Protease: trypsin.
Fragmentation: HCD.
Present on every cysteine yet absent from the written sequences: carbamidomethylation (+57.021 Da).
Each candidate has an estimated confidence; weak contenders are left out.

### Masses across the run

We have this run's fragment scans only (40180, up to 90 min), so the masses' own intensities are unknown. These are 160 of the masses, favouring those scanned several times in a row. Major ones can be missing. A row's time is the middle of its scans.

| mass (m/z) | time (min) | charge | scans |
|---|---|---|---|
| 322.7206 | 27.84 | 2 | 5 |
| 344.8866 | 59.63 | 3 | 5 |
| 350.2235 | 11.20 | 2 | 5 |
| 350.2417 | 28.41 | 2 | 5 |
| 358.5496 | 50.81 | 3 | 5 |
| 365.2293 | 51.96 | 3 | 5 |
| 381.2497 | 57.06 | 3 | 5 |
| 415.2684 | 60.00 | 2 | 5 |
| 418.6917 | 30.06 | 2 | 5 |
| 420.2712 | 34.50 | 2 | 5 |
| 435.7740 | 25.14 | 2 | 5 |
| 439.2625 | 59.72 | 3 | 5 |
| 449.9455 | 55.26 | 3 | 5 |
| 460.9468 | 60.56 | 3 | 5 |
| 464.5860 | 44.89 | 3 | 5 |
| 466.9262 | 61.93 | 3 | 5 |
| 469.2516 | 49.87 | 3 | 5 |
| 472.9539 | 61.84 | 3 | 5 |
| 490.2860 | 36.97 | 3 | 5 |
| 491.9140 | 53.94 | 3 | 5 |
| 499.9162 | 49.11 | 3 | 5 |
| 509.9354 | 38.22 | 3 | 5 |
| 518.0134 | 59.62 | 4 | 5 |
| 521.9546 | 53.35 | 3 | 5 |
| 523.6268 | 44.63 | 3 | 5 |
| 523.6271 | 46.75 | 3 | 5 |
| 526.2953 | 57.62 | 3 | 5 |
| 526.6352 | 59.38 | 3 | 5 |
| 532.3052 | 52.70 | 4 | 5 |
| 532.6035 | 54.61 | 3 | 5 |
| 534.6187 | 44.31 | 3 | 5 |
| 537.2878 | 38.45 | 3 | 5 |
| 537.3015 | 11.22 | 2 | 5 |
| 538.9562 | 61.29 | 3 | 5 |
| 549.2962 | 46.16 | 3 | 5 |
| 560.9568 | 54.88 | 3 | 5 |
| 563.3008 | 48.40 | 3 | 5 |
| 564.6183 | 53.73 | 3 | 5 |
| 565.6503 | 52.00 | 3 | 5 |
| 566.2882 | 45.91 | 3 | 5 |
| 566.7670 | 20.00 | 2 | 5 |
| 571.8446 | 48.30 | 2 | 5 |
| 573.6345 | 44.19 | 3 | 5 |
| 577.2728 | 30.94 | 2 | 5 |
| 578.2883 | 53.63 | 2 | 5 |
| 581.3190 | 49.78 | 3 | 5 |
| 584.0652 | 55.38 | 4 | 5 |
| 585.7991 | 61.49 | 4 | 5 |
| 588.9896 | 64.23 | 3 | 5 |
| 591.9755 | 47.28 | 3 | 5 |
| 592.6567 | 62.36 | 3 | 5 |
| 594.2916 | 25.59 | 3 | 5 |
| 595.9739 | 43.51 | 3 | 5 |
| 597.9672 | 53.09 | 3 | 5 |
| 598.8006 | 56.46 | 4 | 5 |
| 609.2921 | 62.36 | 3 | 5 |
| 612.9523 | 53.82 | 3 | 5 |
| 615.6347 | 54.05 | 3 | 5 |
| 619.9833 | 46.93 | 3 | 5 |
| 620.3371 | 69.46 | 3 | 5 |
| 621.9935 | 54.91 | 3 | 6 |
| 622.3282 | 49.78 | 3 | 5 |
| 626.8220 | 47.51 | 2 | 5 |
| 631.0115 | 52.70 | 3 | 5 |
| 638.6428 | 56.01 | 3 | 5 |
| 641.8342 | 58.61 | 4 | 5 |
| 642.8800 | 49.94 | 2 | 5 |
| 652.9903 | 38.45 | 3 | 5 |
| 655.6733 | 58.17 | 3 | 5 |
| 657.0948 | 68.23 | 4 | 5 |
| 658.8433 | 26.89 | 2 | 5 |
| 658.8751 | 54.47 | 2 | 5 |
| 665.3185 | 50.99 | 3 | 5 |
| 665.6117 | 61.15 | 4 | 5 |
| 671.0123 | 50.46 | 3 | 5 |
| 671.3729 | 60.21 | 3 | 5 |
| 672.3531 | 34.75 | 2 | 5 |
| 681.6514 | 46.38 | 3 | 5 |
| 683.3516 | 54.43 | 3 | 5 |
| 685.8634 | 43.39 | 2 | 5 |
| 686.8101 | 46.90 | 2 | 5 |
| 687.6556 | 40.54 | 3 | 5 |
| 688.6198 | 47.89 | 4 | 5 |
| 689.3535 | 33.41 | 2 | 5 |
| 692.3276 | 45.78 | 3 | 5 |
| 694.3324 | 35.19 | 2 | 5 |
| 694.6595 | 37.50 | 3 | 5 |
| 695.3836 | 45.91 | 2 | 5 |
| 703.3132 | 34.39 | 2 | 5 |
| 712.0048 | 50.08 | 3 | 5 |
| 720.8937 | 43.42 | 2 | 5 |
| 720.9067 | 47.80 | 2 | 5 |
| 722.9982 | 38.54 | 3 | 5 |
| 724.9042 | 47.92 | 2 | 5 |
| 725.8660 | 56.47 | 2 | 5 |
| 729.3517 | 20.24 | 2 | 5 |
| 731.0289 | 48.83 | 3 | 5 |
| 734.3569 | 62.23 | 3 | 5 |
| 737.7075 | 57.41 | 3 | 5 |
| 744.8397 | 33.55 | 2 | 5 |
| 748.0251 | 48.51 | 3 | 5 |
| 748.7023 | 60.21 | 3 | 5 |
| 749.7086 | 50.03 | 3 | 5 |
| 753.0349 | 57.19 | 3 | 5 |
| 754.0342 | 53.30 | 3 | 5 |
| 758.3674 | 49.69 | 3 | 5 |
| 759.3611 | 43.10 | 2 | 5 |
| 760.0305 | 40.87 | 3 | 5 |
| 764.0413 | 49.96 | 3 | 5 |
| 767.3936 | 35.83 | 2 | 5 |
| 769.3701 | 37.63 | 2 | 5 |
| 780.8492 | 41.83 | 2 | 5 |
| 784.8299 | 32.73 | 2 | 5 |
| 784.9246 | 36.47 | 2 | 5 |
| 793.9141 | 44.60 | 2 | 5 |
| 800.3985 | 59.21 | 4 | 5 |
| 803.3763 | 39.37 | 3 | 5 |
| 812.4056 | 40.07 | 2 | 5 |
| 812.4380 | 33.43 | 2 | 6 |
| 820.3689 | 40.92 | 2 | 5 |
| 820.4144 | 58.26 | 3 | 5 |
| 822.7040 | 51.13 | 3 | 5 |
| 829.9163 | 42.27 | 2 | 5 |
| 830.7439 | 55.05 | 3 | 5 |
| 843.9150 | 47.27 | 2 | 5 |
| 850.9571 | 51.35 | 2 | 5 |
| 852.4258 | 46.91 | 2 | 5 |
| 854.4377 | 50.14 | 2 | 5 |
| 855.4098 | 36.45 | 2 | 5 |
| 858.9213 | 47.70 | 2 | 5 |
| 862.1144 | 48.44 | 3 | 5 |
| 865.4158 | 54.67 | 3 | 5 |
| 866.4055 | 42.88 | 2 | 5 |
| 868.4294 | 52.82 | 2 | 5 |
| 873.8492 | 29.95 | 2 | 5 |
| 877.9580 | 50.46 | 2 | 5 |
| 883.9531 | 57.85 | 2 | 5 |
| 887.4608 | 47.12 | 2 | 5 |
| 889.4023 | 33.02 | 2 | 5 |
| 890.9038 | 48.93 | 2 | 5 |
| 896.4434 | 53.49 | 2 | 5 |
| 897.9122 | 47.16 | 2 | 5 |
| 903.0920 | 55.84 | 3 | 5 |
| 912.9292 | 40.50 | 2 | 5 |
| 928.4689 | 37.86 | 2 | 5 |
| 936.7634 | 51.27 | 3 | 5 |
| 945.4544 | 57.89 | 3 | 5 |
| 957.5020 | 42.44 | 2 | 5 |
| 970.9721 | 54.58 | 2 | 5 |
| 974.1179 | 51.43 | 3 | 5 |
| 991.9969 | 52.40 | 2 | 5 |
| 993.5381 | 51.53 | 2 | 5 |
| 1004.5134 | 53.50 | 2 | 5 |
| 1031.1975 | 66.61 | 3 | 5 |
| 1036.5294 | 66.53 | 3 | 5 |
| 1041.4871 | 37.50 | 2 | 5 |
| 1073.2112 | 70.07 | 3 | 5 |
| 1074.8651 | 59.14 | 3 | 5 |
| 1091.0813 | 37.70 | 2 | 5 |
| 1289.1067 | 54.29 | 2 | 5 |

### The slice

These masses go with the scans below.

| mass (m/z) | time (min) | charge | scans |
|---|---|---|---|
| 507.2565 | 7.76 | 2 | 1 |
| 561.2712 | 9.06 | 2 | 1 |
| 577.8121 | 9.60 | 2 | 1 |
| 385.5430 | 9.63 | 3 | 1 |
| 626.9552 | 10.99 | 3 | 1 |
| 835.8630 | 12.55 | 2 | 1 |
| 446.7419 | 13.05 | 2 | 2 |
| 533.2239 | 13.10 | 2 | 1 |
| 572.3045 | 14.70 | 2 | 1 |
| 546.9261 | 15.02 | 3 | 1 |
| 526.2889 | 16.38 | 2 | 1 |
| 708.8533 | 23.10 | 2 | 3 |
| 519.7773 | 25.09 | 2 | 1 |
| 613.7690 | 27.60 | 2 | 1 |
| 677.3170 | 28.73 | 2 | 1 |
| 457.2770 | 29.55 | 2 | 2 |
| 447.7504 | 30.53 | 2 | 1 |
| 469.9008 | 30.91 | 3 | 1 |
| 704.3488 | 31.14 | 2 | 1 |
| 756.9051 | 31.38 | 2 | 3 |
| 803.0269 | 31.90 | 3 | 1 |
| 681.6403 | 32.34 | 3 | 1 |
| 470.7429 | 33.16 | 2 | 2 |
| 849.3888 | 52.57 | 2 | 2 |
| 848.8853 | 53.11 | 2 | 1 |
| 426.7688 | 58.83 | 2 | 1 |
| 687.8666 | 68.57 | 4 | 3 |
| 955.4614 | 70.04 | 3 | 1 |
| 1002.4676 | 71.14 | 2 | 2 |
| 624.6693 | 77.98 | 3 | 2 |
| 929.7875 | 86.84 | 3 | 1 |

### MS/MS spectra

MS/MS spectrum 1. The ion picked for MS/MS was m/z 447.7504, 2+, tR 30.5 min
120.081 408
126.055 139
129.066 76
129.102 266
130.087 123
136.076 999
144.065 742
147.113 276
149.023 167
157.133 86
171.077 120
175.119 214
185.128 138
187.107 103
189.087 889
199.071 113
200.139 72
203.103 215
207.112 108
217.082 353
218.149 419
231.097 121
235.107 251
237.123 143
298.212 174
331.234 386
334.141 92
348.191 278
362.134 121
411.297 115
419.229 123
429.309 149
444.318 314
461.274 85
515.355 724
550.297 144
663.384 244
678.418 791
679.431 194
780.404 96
Fragment matches:
147.113: y1
218.149: y2
331.234: y3
444.318: y4
515.355: y5
678.418: y6
217.082: b2
129.102: y1-H2O
130.087: y1-NH3
200.139: y2-H2O
199.071: b2-H2O
362.134: b3-H2O
189.087: a2
157.133: internal-AI-CO
185.128: internal-AI
207.112: internal-YA-CO
235.107: internal-YA
298.212: internal-AIL
348.191: internal-YAI
461.274: internal-YAIL
136.076: imm(Y)
Leading candidate: DTYAILAK
P(correct): 0.99

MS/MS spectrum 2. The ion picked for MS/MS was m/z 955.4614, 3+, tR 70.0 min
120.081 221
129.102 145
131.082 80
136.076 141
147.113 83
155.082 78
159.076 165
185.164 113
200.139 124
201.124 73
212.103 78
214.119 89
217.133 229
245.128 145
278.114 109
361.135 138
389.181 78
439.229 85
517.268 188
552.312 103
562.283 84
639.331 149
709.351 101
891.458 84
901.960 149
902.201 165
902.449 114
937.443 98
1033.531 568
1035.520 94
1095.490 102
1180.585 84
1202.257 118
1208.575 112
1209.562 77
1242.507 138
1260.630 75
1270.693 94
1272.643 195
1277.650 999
Fragment matches: none made
Leading candidate: not identified

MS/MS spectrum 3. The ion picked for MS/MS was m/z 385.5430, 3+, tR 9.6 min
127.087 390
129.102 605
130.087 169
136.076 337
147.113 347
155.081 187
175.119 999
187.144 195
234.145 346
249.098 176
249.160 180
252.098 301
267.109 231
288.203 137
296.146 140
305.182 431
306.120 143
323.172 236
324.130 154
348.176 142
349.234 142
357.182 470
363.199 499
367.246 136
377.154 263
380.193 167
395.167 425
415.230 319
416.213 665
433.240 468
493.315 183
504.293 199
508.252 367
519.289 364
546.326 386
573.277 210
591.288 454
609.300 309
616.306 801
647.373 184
Fragment matches:
147.113: y1
234.145: y2
305.182: y3
433.240: y4
546.326: y5
647.373: y6
267.109: b2
324.130: b3
395.167: b4
508.252: b5
609.300: b6
129.102: y1-H2O
130.087: y1-NH3
415.230: y4-H2O
416.213: y4-NH3
249.098: b2-H2O
306.120: b3-H2O
377.154: b4-H2O
591.288: b6-H2O
296.146: b6-H2O^2
Leading candidate: EHGAITLQASK
P(correct): 0.99

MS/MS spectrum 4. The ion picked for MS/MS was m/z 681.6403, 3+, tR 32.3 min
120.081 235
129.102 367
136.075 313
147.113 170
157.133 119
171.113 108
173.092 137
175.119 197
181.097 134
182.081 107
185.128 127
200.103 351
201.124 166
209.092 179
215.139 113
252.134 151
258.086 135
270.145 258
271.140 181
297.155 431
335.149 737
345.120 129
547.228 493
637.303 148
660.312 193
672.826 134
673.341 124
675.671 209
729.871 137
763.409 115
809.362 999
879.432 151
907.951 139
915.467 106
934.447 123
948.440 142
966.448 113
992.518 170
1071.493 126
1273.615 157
Fragment matches:
175.119: y1
335.149: y2
547.228: y4
660.312: y5
948.440: y7
637.303: y10^2
809.362: y13^2
209.092: b2-H2O
270.145: a3
200.103: internal-AQ
297.155: internal-PAQ
345.120: internal-PCS
Leading candidate: EPAQPCSPDICKLPDCR
P(correct): 0.90

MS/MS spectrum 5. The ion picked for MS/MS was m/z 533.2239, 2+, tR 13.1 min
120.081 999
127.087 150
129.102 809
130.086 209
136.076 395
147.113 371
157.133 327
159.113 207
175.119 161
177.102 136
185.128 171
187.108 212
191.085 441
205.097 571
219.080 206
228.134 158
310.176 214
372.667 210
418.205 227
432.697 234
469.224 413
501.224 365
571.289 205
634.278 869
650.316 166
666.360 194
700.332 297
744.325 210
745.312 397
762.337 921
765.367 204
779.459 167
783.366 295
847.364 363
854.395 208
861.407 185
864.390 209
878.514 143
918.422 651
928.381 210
Fragment matches:
147.113: y1
310.176: y2
571.289: y4
700.332: y5
847.364: y6
219.080: b2
129.102: y1-H2O
130.086: y1-NH3
783.366: y6-CH4SO
191.085: a2
501.224: prec-CH4SO^2
120.081: imm(F)
136.076: imm(Y)
Leading candidate: M(+15.99)AM(+15.99)EFNYK
P(correct): 0.99

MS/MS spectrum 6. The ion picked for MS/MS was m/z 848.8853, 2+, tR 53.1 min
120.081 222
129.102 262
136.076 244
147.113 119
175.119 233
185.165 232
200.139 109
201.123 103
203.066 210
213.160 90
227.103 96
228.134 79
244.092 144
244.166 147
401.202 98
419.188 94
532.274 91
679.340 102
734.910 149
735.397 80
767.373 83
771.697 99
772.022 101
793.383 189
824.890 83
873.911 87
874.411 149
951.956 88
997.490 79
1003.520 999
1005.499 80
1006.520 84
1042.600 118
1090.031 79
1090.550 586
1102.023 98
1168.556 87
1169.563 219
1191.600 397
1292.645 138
Fragment matches:
175.119: y1
419.188: y3
532.274: y4
679.340: y5
793.383: y6
1003.520: y8
1090.550: y9
1191.600: y10
1292.645: y11
203.066: b2
200.139: internal-IN-CO
228.134: internal-IN
120.081: imm(F)
Leading candidate: SDSDTTSPINFLEDR
P(correct): 0.99

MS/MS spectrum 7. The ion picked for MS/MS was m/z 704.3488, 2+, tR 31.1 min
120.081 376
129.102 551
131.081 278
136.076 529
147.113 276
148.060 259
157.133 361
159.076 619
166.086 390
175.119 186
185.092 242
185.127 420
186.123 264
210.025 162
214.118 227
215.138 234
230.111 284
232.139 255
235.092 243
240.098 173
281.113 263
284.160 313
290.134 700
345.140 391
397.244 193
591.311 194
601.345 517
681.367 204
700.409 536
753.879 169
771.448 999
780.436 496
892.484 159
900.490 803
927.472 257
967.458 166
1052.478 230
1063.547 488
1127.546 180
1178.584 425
Fragment matches:
175.119: y1
232.139: y2
601.345: y6
700.409: y7
771.448: y8
900.490: y9
1063.547: y10
1178.584: y11
159.076: b2
230.111: b3
345.140: b4
131.081: a2
157.133: internal-AL-CO
185.127: internal-AL
186.123: internal-VN-CO
214.118: internal-VN
136.076: imm(Y)
Leading candidate: SAADYEAVNAALGR
P(correct): 0.50
Alternative assignments: SAADYEAVNAAIGR (prob. 0.50)

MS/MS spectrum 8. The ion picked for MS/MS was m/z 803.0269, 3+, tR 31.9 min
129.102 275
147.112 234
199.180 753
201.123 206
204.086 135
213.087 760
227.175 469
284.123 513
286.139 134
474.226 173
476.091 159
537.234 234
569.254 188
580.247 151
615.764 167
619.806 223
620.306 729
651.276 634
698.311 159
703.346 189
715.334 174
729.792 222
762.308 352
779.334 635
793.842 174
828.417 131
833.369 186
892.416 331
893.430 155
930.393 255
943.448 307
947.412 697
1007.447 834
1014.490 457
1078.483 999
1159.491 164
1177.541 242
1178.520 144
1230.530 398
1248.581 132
Fragment matches:
147.112: y1
537.234: y4
651.276: y5
779.334: y6
892.416: y7
1007.447: y8
1078.483: y9
1177.541: y10
1248.581: y11
227.175: b2
833.369: b7
947.412: b8
1159.491: b10
1230.530: b11
129.102: y1-H2O
715.334: y6-CH4SO
762.308: y6-NH3
828.417: y7-CH4SO
943.448: y8-CH4SO
1014.490: y9-CH4SO
930.393: b8-NH3
199.180: a2
213.087: internal-PD
284.123: internal-PDA
286.139: internal-DAV
569.254: internal-PDAVAD
Leading candidate: LIEDSM(+15.99)QNPDAVADIQNNM(+15.99)EK
P(correct): 0.99

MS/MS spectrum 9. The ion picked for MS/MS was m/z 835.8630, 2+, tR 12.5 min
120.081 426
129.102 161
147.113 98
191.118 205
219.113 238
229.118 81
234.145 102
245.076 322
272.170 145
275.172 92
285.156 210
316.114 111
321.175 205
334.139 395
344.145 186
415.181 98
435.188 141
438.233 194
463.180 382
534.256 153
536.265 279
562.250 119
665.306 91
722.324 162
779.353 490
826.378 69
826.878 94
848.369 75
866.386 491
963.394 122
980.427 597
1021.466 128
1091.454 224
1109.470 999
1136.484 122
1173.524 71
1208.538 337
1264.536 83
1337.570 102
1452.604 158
Fragment matches:
147.113: y1
234.145: y2
321.175: y3
536.265: y5
665.306: y6
722.324: y7
779.353: y8
866.386: y9
980.427: y10
1109.470: y11
1208.538: y12
1337.570: y13
1452.604: y14
219.113: b2
334.139: b3
463.180: b4
562.250: b5
129.102: y1-H2O
848.369: y9-H2O
963.394: y10-NH3
1091.454: y11-H2O
191.118: a2
435.188: a4
534.256: a5
229.118: internal-EV
245.076: internal-DE
316.114: internal-ADE
344.145: internal-DEV
415.181: internal-ADEV
120.081: imm(F)
Leading candidate: FADEVENSGGESQSSK
P(correct): 0.99

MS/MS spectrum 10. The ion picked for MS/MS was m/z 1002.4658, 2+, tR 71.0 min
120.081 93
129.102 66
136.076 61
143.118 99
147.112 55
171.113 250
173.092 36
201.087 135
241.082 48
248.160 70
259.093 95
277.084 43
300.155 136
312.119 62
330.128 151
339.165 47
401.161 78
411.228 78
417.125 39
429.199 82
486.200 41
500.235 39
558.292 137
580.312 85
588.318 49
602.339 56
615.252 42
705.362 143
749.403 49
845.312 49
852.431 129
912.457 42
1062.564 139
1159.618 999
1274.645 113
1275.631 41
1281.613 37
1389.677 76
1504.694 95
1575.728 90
Fragment matches:
147.112: y1
248.160: y2
411.228: y3
558.292: y4
705.362: y5
852.431: y6
1062.564: y8
1159.618: y9
580.312: y9^2
1274.645: y10
1389.677: y11
1504.694: y12
1575.728: y13
171.113: b2
300.155: b3
429.199: b4
500.235: b5
615.252: b6
845.312: b8
129.102: y1-H2O
143.118: a2
173.092: internal-AE-CO
201.087: internal-AE
241.082: internal-EE-H2O
259.093: internal-EE
312.119: internal-AEE-H2O
330.128: internal-AEE
417.125: internal-ADDD
749.403: internal-PPLFFF
120.081: imm(F)
136.076: imm(Y)
Leading candidate: VAEEADDDPPLFFFYTK
P(correct): 0.99

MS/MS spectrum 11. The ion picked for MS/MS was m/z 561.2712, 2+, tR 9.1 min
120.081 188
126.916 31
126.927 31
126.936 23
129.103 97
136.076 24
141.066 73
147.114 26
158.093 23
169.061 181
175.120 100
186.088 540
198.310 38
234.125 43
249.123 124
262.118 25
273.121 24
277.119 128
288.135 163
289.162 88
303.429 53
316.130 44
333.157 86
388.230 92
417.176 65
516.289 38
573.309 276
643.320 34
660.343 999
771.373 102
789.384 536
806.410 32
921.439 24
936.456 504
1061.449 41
Fragment matches:
175.120: y1
289.162: y2
388.230: y3
516.289: y4
573.309: y5
660.343: y6
789.384: y7
936.456: y8
186.088: b2
333.157: b3
643.320: y6-NH3
771.373: y7-H2O
169.061: b2-NH3
316.130: b3-NH3
158.093: a2
234.125: internal-NF-CO
249.123: internal-FE-CO
262.118: internal-NF
273.121: internal-SGQ
277.119: internal-FE
120.081: imm(F)
Leading candidate: ANFESGQVNR
P(correct): 0.99

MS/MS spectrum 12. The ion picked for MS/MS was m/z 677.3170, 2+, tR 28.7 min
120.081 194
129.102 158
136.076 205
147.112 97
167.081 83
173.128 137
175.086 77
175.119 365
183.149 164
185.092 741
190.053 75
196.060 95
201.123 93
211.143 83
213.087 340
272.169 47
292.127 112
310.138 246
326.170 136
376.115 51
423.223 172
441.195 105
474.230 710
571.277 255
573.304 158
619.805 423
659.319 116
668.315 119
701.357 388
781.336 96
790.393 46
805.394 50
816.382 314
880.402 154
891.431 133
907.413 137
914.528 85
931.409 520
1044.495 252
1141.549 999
Fragment matches:
175.119: y1
474.230: y4
573.304: y5
701.357: y7
816.382: y8
931.409: y9
1044.495: y10
1141.549: y11
571.277: y11^2
619.805: y12^2
213.087: b2
310.138: b3
423.223: b4
781.336: b8
880.402: b9
292.127: b3-H2O
185.092: a2
668.315: prec-H2O^2
183.149: internal-PL-CO
211.143: internal-PL
326.170: internal-PLD
441.195: internal-PLDD
Leading candidate: DPPLDDGAVPSDR
P(correct): 0.99

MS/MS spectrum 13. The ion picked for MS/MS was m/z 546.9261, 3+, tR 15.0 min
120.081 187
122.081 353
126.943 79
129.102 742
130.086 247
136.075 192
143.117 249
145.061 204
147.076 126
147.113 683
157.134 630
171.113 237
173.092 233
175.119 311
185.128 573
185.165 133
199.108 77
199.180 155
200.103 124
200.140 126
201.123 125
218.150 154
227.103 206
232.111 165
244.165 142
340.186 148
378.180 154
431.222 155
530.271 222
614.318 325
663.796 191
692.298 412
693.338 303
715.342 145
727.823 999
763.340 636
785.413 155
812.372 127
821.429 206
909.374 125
Fragment matches:
147.113: y1
218.150: y2
378.180: y3
693.338: y6
821.429: y7
663.796: y11^2
692.298: y12^2
727.823: y13^2
763.340: y14^2
185.128: b2
129.102: y1-H2O
130.086: y1-NH3
200.140: y2-H2O
201.123: y2-NH3
157.134: a2
145.061: internal-GS
200.103: internal-AAG
120.081: imm(F)
Leading candidate: IAAGSECEKFPACAK
P(correct): 0.99

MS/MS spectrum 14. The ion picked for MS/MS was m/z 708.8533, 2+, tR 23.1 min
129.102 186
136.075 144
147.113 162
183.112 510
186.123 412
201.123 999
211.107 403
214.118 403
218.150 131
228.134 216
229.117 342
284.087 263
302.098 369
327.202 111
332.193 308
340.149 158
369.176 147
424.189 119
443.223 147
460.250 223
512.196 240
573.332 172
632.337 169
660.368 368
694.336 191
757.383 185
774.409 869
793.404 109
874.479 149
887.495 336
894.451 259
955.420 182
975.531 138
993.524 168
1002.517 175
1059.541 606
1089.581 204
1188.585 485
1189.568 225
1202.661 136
Fragment matches:
147.113: y1
218.150: y2
332.193: y3
460.250: y4
573.332: y5
660.368: y6
774.409: y7
887.495: y8
1002.517: y9
1059.541: y10
1188.585: y11
229.117: b2
129.102: y1-H2O
443.223: y4-NH3
757.383: y7-NH3
211.107: b2-H2O
340.149: b3-H2O
512.196: b5-H2O
201.123: a2
228.134: internal-IN
284.087: internal-EGD-H2O
302.098: internal-EGD
Leading candidate: EVEGDINSLQNAK
P(correct): 0.99

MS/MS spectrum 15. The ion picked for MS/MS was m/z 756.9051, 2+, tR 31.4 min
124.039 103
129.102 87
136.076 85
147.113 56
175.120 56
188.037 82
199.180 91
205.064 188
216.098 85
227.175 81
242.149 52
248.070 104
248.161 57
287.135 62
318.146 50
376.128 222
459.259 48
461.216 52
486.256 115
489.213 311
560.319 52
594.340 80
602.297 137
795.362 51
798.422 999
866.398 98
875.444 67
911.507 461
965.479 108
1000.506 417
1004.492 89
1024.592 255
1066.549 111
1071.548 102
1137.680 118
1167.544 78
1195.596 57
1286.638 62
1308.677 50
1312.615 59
Fragment matches:
175.120: y1
798.422: y7
911.507: y8
1024.592: y9
1137.680: y10
248.070: b2
376.128: b3
489.213: b4
602.297: b5
461.216: a4
199.180: internal-LI-CO
227.175: internal-LI
242.149: internal-QL
Leading candidate: SCQLIIPQNQVGR
P(correct): 0.99

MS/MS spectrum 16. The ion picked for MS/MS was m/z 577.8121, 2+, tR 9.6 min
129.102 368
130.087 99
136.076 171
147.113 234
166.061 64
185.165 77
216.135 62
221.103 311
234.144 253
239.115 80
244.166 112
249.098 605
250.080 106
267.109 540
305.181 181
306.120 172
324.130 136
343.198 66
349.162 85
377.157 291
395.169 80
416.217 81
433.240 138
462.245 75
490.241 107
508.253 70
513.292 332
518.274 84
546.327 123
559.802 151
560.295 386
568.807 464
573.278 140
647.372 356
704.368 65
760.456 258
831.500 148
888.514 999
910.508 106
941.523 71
Same neutral mass as scan 3, at another charge and at about the same time. The peaks in common include that scan's b4, b5, y1, y2, y3, y4, y5 and y6.
Fragment matches:
147.113: y1
234.144: y2
305.181: y3
433.240: y4
546.327: y5
647.372: y6
760.456: y7
831.500: y8
888.514: y9
513.292: y10^2
267.109: b2
324.130: b3
395.169: b4
508.253: b5
129.102: y1-H2O
130.087: y1-NH3
216.135: y2-H2O
416.217: y4-NH3
249.098: b2-H2O
306.120: b3-H2O
377.157: b4-H2O
490.241: b5-H2O
704.368: b7-H2O
239.115: a2
568.807: prec-H2O^2
343.198: internal-TLQ
Leading candidate: EHGAITLQASK
P(correct): 0.99

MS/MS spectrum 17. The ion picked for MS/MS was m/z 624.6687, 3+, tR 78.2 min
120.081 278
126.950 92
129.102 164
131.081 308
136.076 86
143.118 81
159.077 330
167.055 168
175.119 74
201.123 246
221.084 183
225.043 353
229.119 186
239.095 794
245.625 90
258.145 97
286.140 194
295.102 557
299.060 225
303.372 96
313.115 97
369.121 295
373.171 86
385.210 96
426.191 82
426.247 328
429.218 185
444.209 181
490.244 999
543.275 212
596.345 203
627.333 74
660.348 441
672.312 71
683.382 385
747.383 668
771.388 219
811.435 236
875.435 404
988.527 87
Fragment matches:
175.119: y1
490.244: y4
245.625: y4^2
660.348: y6
747.383: y7
875.435: y8
988.527: y9
159.077: b2
258.145: b3
373.171: b4
444.209: b5
543.275: b6
771.388: b8
426.247: y4-CH4SO
683.382: y7-CH4SO
429.218: y8-H2O^2
131.081: a2
201.123: internal-VE-CO
229.119: internal-VE
286.140: internal-AVD
385.210: internal-VDAV
Leading candidate: SAVDAVVEILQSGIPM(+15.99)AR
P(correct): 0.99

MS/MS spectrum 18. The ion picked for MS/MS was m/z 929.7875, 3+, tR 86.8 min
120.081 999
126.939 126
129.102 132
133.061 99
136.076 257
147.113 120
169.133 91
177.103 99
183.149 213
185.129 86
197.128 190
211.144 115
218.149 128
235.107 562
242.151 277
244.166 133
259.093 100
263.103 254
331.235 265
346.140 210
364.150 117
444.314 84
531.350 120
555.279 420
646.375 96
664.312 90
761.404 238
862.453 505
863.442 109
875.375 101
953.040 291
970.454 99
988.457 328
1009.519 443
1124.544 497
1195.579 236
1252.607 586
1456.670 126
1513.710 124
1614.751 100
Fragment matches:
147.113: y1
218.149: y2
331.235: y3
444.314: y4
531.350: y5
646.375: y6
761.404: y7
862.453: y8
1009.519: y9
1124.544: y10
1195.579: y11
1252.607: y12
1456.670: y14
1513.710: y15
1614.751: y16
263.103: b2
364.150: b3
875.375: b8
988.457: b9
129.102: y1-H2O
346.140: b3-H2O
970.454: b9-H2O
235.107: a2
169.133: internal-PV-CO
185.129: internal-LA
197.128: internal-PV
259.093: internal-EE
120.081: imm(F)
Leading candidate: DFTEEGPVILATGGFGADFTDDSLLAK selected as M+1
P(correct): 0.99

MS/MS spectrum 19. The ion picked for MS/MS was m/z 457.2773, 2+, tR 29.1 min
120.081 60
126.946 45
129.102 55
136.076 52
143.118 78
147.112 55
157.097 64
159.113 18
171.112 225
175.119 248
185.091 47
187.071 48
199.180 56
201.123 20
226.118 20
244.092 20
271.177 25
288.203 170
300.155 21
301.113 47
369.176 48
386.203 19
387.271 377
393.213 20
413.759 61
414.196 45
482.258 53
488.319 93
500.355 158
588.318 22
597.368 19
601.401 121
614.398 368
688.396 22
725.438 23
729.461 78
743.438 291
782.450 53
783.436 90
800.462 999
Fragment matches:
175.119: y1
288.203: y2
387.271: y3
500.355: y4
614.398: y5
743.438: y6
800.462: y7
171.112: b2
300.155: b3
414.196: b4
271.177: y2-NH3
597.368: y5-NH3
782.450: y7-H2O
783.436: y7-NH3
143.118: a2
386.203: a4
187.071: internal-GE
244.092: internal-EN
301.113: internal-GEN
Leading candidate: LGENIVIR
P(correct): 0.99

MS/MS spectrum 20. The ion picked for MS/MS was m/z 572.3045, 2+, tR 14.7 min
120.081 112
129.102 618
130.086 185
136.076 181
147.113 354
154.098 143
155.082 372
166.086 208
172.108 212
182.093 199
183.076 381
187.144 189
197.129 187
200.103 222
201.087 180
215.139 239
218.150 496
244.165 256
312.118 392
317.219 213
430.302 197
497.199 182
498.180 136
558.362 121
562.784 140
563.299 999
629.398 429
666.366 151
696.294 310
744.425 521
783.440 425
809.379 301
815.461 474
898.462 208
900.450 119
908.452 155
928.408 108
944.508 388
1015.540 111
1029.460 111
Fragment matches:
147.113: y1
218.150: y2
317.219: y3
430.302: y4
558.362: y5
629.398: y6
744.425: y7
815.461: y8
944.508: y9
1015.540: y10
200.103: b2
129.102: y1-H2O
130.086: y1-NH3
182.093: b2-H2O
183.076: b2-NH3
312.118: b3-NH3
497.199: b5-H2O
498.180: b5-NH3
696.294: b7-H2O
809.379: b8-H2O
908.452: b9-H2O
172.108: a2
563.299: prec-H2O^2
201.087: internal-AE
Leading candidate: QAEADAQLVAK
P(correct): 0.99

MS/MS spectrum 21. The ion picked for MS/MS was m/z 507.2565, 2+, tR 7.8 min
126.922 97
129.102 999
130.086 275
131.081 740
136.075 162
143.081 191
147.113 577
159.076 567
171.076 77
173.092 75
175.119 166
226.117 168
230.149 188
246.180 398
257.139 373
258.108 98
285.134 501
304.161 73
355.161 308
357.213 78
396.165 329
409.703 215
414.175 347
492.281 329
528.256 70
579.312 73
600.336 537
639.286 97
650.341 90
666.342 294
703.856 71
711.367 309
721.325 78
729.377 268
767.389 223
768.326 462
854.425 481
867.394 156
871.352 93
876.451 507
Fragment matches:
147.113: y1
246.180: y2
600.336: y5
729.377: y6
876.451: y7
285.134: b2
414.175: b3
639.286: b5
768.326: b6
867.394: b7
129.102: y1-H2O
130.086: y1-NH3
357.213: y3-H2O
711.367: y6-H2O
396.165: b3-H2O
257.139: a2
226.117: internal-PQ
258.108: internal-QE
355.161: internal-EPQ
Leading candidate: HFEPQEVK
P(correct): 0.99

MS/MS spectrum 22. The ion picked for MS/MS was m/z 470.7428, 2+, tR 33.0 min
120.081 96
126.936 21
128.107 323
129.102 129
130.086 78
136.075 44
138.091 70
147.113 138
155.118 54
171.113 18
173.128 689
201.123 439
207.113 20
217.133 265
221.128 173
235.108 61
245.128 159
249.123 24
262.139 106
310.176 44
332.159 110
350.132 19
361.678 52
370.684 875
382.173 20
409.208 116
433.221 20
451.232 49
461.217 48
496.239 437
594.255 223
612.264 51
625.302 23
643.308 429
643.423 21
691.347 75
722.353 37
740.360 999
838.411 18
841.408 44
Fragment matches:
147.113: y1
262.139: y2
409.208: y3
496.239: y4
643.308: y5
740.360: y6
370.684: y6^2
841.408: y7
201.123: b2
129.102: y1-H2O
130.086: y1-NH3
625.302: y5-H2O
722.353: y6-H2O
361.678: y6-H2O^2
173.128: a2
207.113: internal-FS-CO
217.133: internal-PF-CO
235.108: internal-FS
245.128: internal-PF
332.159: internal-PFS
350.132: internal-SFD
382.173: internal-FSF
594.255: internal-PFSFD
120.081: imm(F)
Leading candidate: VTPFSFDK
P(correct): 0.99

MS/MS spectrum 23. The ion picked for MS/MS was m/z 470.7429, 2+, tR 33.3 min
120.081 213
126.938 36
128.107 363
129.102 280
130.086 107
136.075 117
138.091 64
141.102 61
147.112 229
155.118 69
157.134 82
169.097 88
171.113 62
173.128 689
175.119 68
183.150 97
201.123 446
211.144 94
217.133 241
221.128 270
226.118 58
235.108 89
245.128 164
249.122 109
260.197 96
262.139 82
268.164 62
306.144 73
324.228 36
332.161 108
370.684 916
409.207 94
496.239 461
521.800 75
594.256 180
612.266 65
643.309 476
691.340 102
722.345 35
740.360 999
The same precursor as scan 22 and at about the same time. The peaks in common include that scan's b2, y1, y2, y3, y4, y5, y6 and y6^2.
Fragment matches:
147.112: y1
262.139: y2
409.207: y3
496.239: y4
643.309: y5
740.360: y6
370.684: y6^2
201.123: b2
129.102: y1-H2O
130.086: y1-NH3
722.345: y6-H2O
173.128: a2
217.133: internal-PF-CO
235.108: internal-FS
245.128: internal-PF
332.161: internal-PFS
594.256: internal-PFSFD
120.081: imm(F)
Leading candidate: VTPFSFDK
P(correct): 0.99

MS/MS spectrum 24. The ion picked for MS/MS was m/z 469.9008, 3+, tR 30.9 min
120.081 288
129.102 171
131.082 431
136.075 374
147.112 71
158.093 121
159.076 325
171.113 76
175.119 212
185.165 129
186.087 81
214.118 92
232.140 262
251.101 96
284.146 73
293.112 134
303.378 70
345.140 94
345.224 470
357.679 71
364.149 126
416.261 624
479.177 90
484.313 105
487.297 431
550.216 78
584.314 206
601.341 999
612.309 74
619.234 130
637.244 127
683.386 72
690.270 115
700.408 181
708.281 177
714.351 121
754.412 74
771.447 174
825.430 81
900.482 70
Fragment matches:
175.119: y1
232.140: y2
345.224: y3
416.261: y4
487.297: y5
601.341: y6
700.408: y7
771.447: y8
900.482: y9
159.076: b2
345.140: b4
637.244: b6
708.281: b7
158.093: y1-NH3
584.314: y6-NH3
683.386: y7-NH3
754.412: y8-NH3
619.234: b6-H2O
690.270: b7-H2O
131.082: a2
171.113: internal-AV
186.087: internal-NA
214.118: internal-VN
293.112: internal-YE
364.149: internal-YEA
479.177: internal-ADYE
136.075: imm(Y)
Leading candidate: SAADYEAVNAALGR
P(correct): 0.50
Alternative assignments: SAADYEAVNAAIGR (prob. 0.50)

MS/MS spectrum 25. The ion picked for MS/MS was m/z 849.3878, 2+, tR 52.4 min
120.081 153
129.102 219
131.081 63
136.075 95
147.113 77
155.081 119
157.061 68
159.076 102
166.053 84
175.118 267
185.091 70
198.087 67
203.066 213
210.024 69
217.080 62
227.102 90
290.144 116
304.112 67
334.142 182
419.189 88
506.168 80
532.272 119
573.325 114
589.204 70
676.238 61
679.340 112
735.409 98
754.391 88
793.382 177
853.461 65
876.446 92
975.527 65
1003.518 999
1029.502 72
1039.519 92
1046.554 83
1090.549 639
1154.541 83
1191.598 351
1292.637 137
Fragment matches:
175.118: y1
290.144: y2
419.189: y3
532.272: y4
679.340: y5
793.382: y6
1003.518: y8
1090.549: y9
1191.598: y10
1292.637: y11
203.066: b2
506.168: b5
589.204: b6-H2O
676.238: b7-H2O
185.091: internal-SP
217.080: internal-DT
304.112: internal-SDT
120.081: imm(F)
Leading candidate: SDSDTTSPINFLEDR selected as M+1
P(correct): 0.99

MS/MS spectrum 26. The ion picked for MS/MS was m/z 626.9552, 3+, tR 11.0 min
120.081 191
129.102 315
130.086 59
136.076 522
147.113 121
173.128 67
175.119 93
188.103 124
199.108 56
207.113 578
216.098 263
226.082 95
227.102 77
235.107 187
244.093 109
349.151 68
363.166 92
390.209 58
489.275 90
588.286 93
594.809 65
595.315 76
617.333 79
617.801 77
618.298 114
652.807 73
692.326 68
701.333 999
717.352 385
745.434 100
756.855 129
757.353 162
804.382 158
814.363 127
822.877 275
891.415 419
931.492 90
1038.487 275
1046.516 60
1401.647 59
Fragment matches:
175.119: y1
390.209: y3
489.275: y4
617.333: y5
745.434: y6
931.492: y8
1046.516: y9
588.286: y10^2
652.807: y11^2
1401.647: y12
701.333: y12^2
822.877: y14^2
235.107: b2
349.151: b3
692.326: y12-H2O^2
756.855: y13-H2O^2
814.363: y14-NH3^2
207.113: a2
188.103: internal-QS-CO
199.108: internal-EP-CO
216.098: internal-QS
226.082: internal-NE-H2O
227.102: internal-EP
244.093: internal-NE
136.076: imm(Y)
757.353: y13-H2O^2 iso1
Leading candidate: AYNEPEEDADKQVQSR
P(correct): 0.99

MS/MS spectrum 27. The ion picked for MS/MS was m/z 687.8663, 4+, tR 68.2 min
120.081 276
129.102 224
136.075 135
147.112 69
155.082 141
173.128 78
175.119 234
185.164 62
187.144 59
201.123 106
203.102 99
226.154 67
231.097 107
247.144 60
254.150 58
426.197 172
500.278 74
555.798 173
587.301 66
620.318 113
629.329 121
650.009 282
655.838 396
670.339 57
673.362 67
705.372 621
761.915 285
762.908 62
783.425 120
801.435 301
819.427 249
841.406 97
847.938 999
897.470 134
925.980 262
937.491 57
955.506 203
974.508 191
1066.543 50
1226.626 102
Fragment matches:
175.119: y1
500.278: y4
629.329: y5
841.406: y7
555.798: y9^2
620.318: y10^2
655.838: y11^2
705.372: y12^2
761.915: y13^2
819.427: y14^2
847.938: y15^2
897.470: y16^2
925.980: y17^2
974.508: y18^2
650.009: y18^3
231.097: b2
587.301: b5
801.435: b7
955.506: b9
1226.626: b12
670.339: b6-H2O
783.425: b7-H2O
937.491: b9-H2O
203.102: a2
155.082: internal-PG
173.128: internal-VT-CO
201.123: internal-VT
254.150: internal-PGV
426.197: internal-PGVGD
Leading candidate: TEEKVTLPGVGDIVAELRPDELPDR
P(correct): 0.99

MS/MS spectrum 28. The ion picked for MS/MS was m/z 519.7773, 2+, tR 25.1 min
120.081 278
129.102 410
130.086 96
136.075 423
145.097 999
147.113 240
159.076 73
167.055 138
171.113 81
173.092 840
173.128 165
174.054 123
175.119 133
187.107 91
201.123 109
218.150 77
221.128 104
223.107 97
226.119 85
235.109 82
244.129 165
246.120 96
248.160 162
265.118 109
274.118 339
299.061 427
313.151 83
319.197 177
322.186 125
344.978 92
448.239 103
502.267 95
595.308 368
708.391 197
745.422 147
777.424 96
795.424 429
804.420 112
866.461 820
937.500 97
Fragment matches:
147.113: y1
218.150: y2
319.197: y3
448.239: y4
595.308: y5
708.391: y6
795.424: y7
866.461: y8
937.500: y9
173.092: b2
244.129: b3
129.102: y1-H2O
130.086: y1-NH3
201.123: y2-NH3
226.119: b3-H2O
313.151: b4-H2O
145.097: a2
159.076: internal-AS
120.081: imm(F)
Leading candidate: TAASIFETAK
P(correct): 0.99

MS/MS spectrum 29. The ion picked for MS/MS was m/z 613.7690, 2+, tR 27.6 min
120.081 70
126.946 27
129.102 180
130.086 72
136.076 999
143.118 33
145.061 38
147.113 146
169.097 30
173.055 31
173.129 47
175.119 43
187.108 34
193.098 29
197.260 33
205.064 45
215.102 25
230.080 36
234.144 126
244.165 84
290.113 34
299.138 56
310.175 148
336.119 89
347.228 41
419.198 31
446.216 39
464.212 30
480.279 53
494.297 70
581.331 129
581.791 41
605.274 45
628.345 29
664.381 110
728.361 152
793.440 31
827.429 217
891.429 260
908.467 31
Fragment matches:
147.113: y1
310.175: y2
480.279: y4
581.331: y5
728.361: y6
891.429: y7
446.216: y7^2
173.055: b2
336.119: b3
129.102: y1-H2O
130.086: y1-NH3
827.429: y7-CH4SO
145.061: a2
419.198: internal-M(+15.99)TGI
136.076: imm(Y)
Leading candidate: DGYYM(+15.99)TGIYK
P(correct): 0.90

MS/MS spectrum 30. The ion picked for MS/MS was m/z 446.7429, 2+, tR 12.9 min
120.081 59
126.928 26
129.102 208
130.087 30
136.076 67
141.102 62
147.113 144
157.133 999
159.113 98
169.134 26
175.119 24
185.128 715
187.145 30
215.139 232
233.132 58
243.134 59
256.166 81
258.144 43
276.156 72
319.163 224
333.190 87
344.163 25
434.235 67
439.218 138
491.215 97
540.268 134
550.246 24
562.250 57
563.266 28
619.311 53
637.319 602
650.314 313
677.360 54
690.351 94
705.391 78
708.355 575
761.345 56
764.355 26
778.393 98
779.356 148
Fragment matches:
147.113: y1
276.156: y2
439.218: y3
540.268: y4
637.319: y5
319.163: y5^2
708.355: y6
185.128: b2
256.166: b3
129.102: y1-H2O
130.087: y1-NH3
258.144: y2-H2O
619.311: y5-H2O
690.351: y6-H2O
157.133: a2
491.215: internal-PTYE
136.076: imm(Y)
Leading candidate: ALAPTYEK
P(correct): 0.99

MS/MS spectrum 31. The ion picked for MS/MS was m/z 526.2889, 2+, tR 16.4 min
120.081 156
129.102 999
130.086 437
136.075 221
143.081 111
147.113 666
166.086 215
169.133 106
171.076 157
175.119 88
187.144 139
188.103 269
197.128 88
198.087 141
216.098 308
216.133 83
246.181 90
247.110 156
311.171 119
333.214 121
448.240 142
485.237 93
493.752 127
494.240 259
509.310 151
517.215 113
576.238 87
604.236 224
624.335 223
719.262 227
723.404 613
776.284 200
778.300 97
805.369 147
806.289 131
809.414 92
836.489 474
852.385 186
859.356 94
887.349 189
Fragment matches:
147.113: y1
509.310: y4
624.335: y5
723.404: y6
836.489: y7
216.098: b2
129.102: y1-H2O
130.086: y1-NH3
198.087: b2-H2O
311.171: b3-H2O
188.103: a2
216.133: internal-SK
120.081: imm(F)
Leading candidate: NTIVDFSKK
P(correct): 0.90

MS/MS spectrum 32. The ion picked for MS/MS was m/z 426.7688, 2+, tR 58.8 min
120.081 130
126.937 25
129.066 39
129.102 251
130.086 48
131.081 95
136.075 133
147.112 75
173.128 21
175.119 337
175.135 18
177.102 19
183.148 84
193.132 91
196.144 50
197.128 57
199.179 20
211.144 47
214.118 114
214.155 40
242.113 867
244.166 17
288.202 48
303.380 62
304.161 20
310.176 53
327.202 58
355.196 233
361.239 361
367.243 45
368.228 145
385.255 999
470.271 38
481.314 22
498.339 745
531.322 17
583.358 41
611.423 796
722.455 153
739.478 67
Fragment matches:
175.119: y1
288.202: y2
385.255: y3
498.339: y4
611.423: y5
739.478: y6
242.113: b2
355.196: b3
367.243: y3-H2O
368.228: y3-NH3
481.314: y4-NH3
722.455: y6-NH3
214.118: a2
327.202: a3
183.148: internal-LP-CO
211.144: internal-LP
Leading candidate: (+42.01)-AQLLPIR
P(correct): 0.99

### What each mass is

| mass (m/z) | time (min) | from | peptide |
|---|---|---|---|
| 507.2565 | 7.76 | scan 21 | HFEPQEVK |
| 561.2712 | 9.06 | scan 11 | ANFESGQVNR |
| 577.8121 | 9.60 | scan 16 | EHGAITLQASK |
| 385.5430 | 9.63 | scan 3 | EHGAITLQASK |
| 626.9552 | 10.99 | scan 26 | AYNEPEEDADKQVQSR |
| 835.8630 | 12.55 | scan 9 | FADEVENSGGESQSSK |
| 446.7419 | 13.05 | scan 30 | ALAPTYEK |
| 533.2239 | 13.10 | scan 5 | M(+15.99)AM(+15.99)EFNYK |
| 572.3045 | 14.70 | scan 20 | QAEADAQLVAK |
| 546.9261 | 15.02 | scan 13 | IAAGSECEKFPACAK |
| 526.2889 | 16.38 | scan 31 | NTIVDFSKK |
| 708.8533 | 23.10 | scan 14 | EVEGDINSLQNAK |
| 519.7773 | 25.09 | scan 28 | TAASIFETAK |
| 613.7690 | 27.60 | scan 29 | DGYYM(+15.99)TGIYK |
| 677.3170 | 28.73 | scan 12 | DPPLDDGAVPSDR |
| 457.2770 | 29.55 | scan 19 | LGENIVIR |
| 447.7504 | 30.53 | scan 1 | DTYAILAK |
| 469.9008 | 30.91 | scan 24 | SAADYEAVNAALGR (I or L uncertain) |
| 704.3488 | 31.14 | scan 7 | SAADYEAVNAALGR (I or L uncertain) |
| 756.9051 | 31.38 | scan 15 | SCQLIIPQNQVGR |
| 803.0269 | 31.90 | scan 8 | LIEDSM(+15.99)QNPDAVADIQNNM(+15.99)EK |
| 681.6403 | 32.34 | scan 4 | EPAQPCSPDICKLPDCR |
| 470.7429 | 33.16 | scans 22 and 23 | VTPFSFDK |
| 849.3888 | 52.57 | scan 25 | SDSDTTSPINFLEDR selected as M+1 |
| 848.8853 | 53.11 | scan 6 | SDSDTTSPINFLEDR |
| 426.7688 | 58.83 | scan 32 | (+42.01)-AQLLPIR |
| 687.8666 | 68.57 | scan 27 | TEEKVTLPGVGDIVAELRPDELPDR |
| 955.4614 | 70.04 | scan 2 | not assigned |
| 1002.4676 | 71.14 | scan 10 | VAEEADDDPPLFFFYTK |
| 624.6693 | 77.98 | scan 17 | SAVDAVVEILQSGIPM(+15.99)AR |
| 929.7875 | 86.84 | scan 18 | DFTEEGPVILATGGFGADFTDDSLLAK selected as M+1 |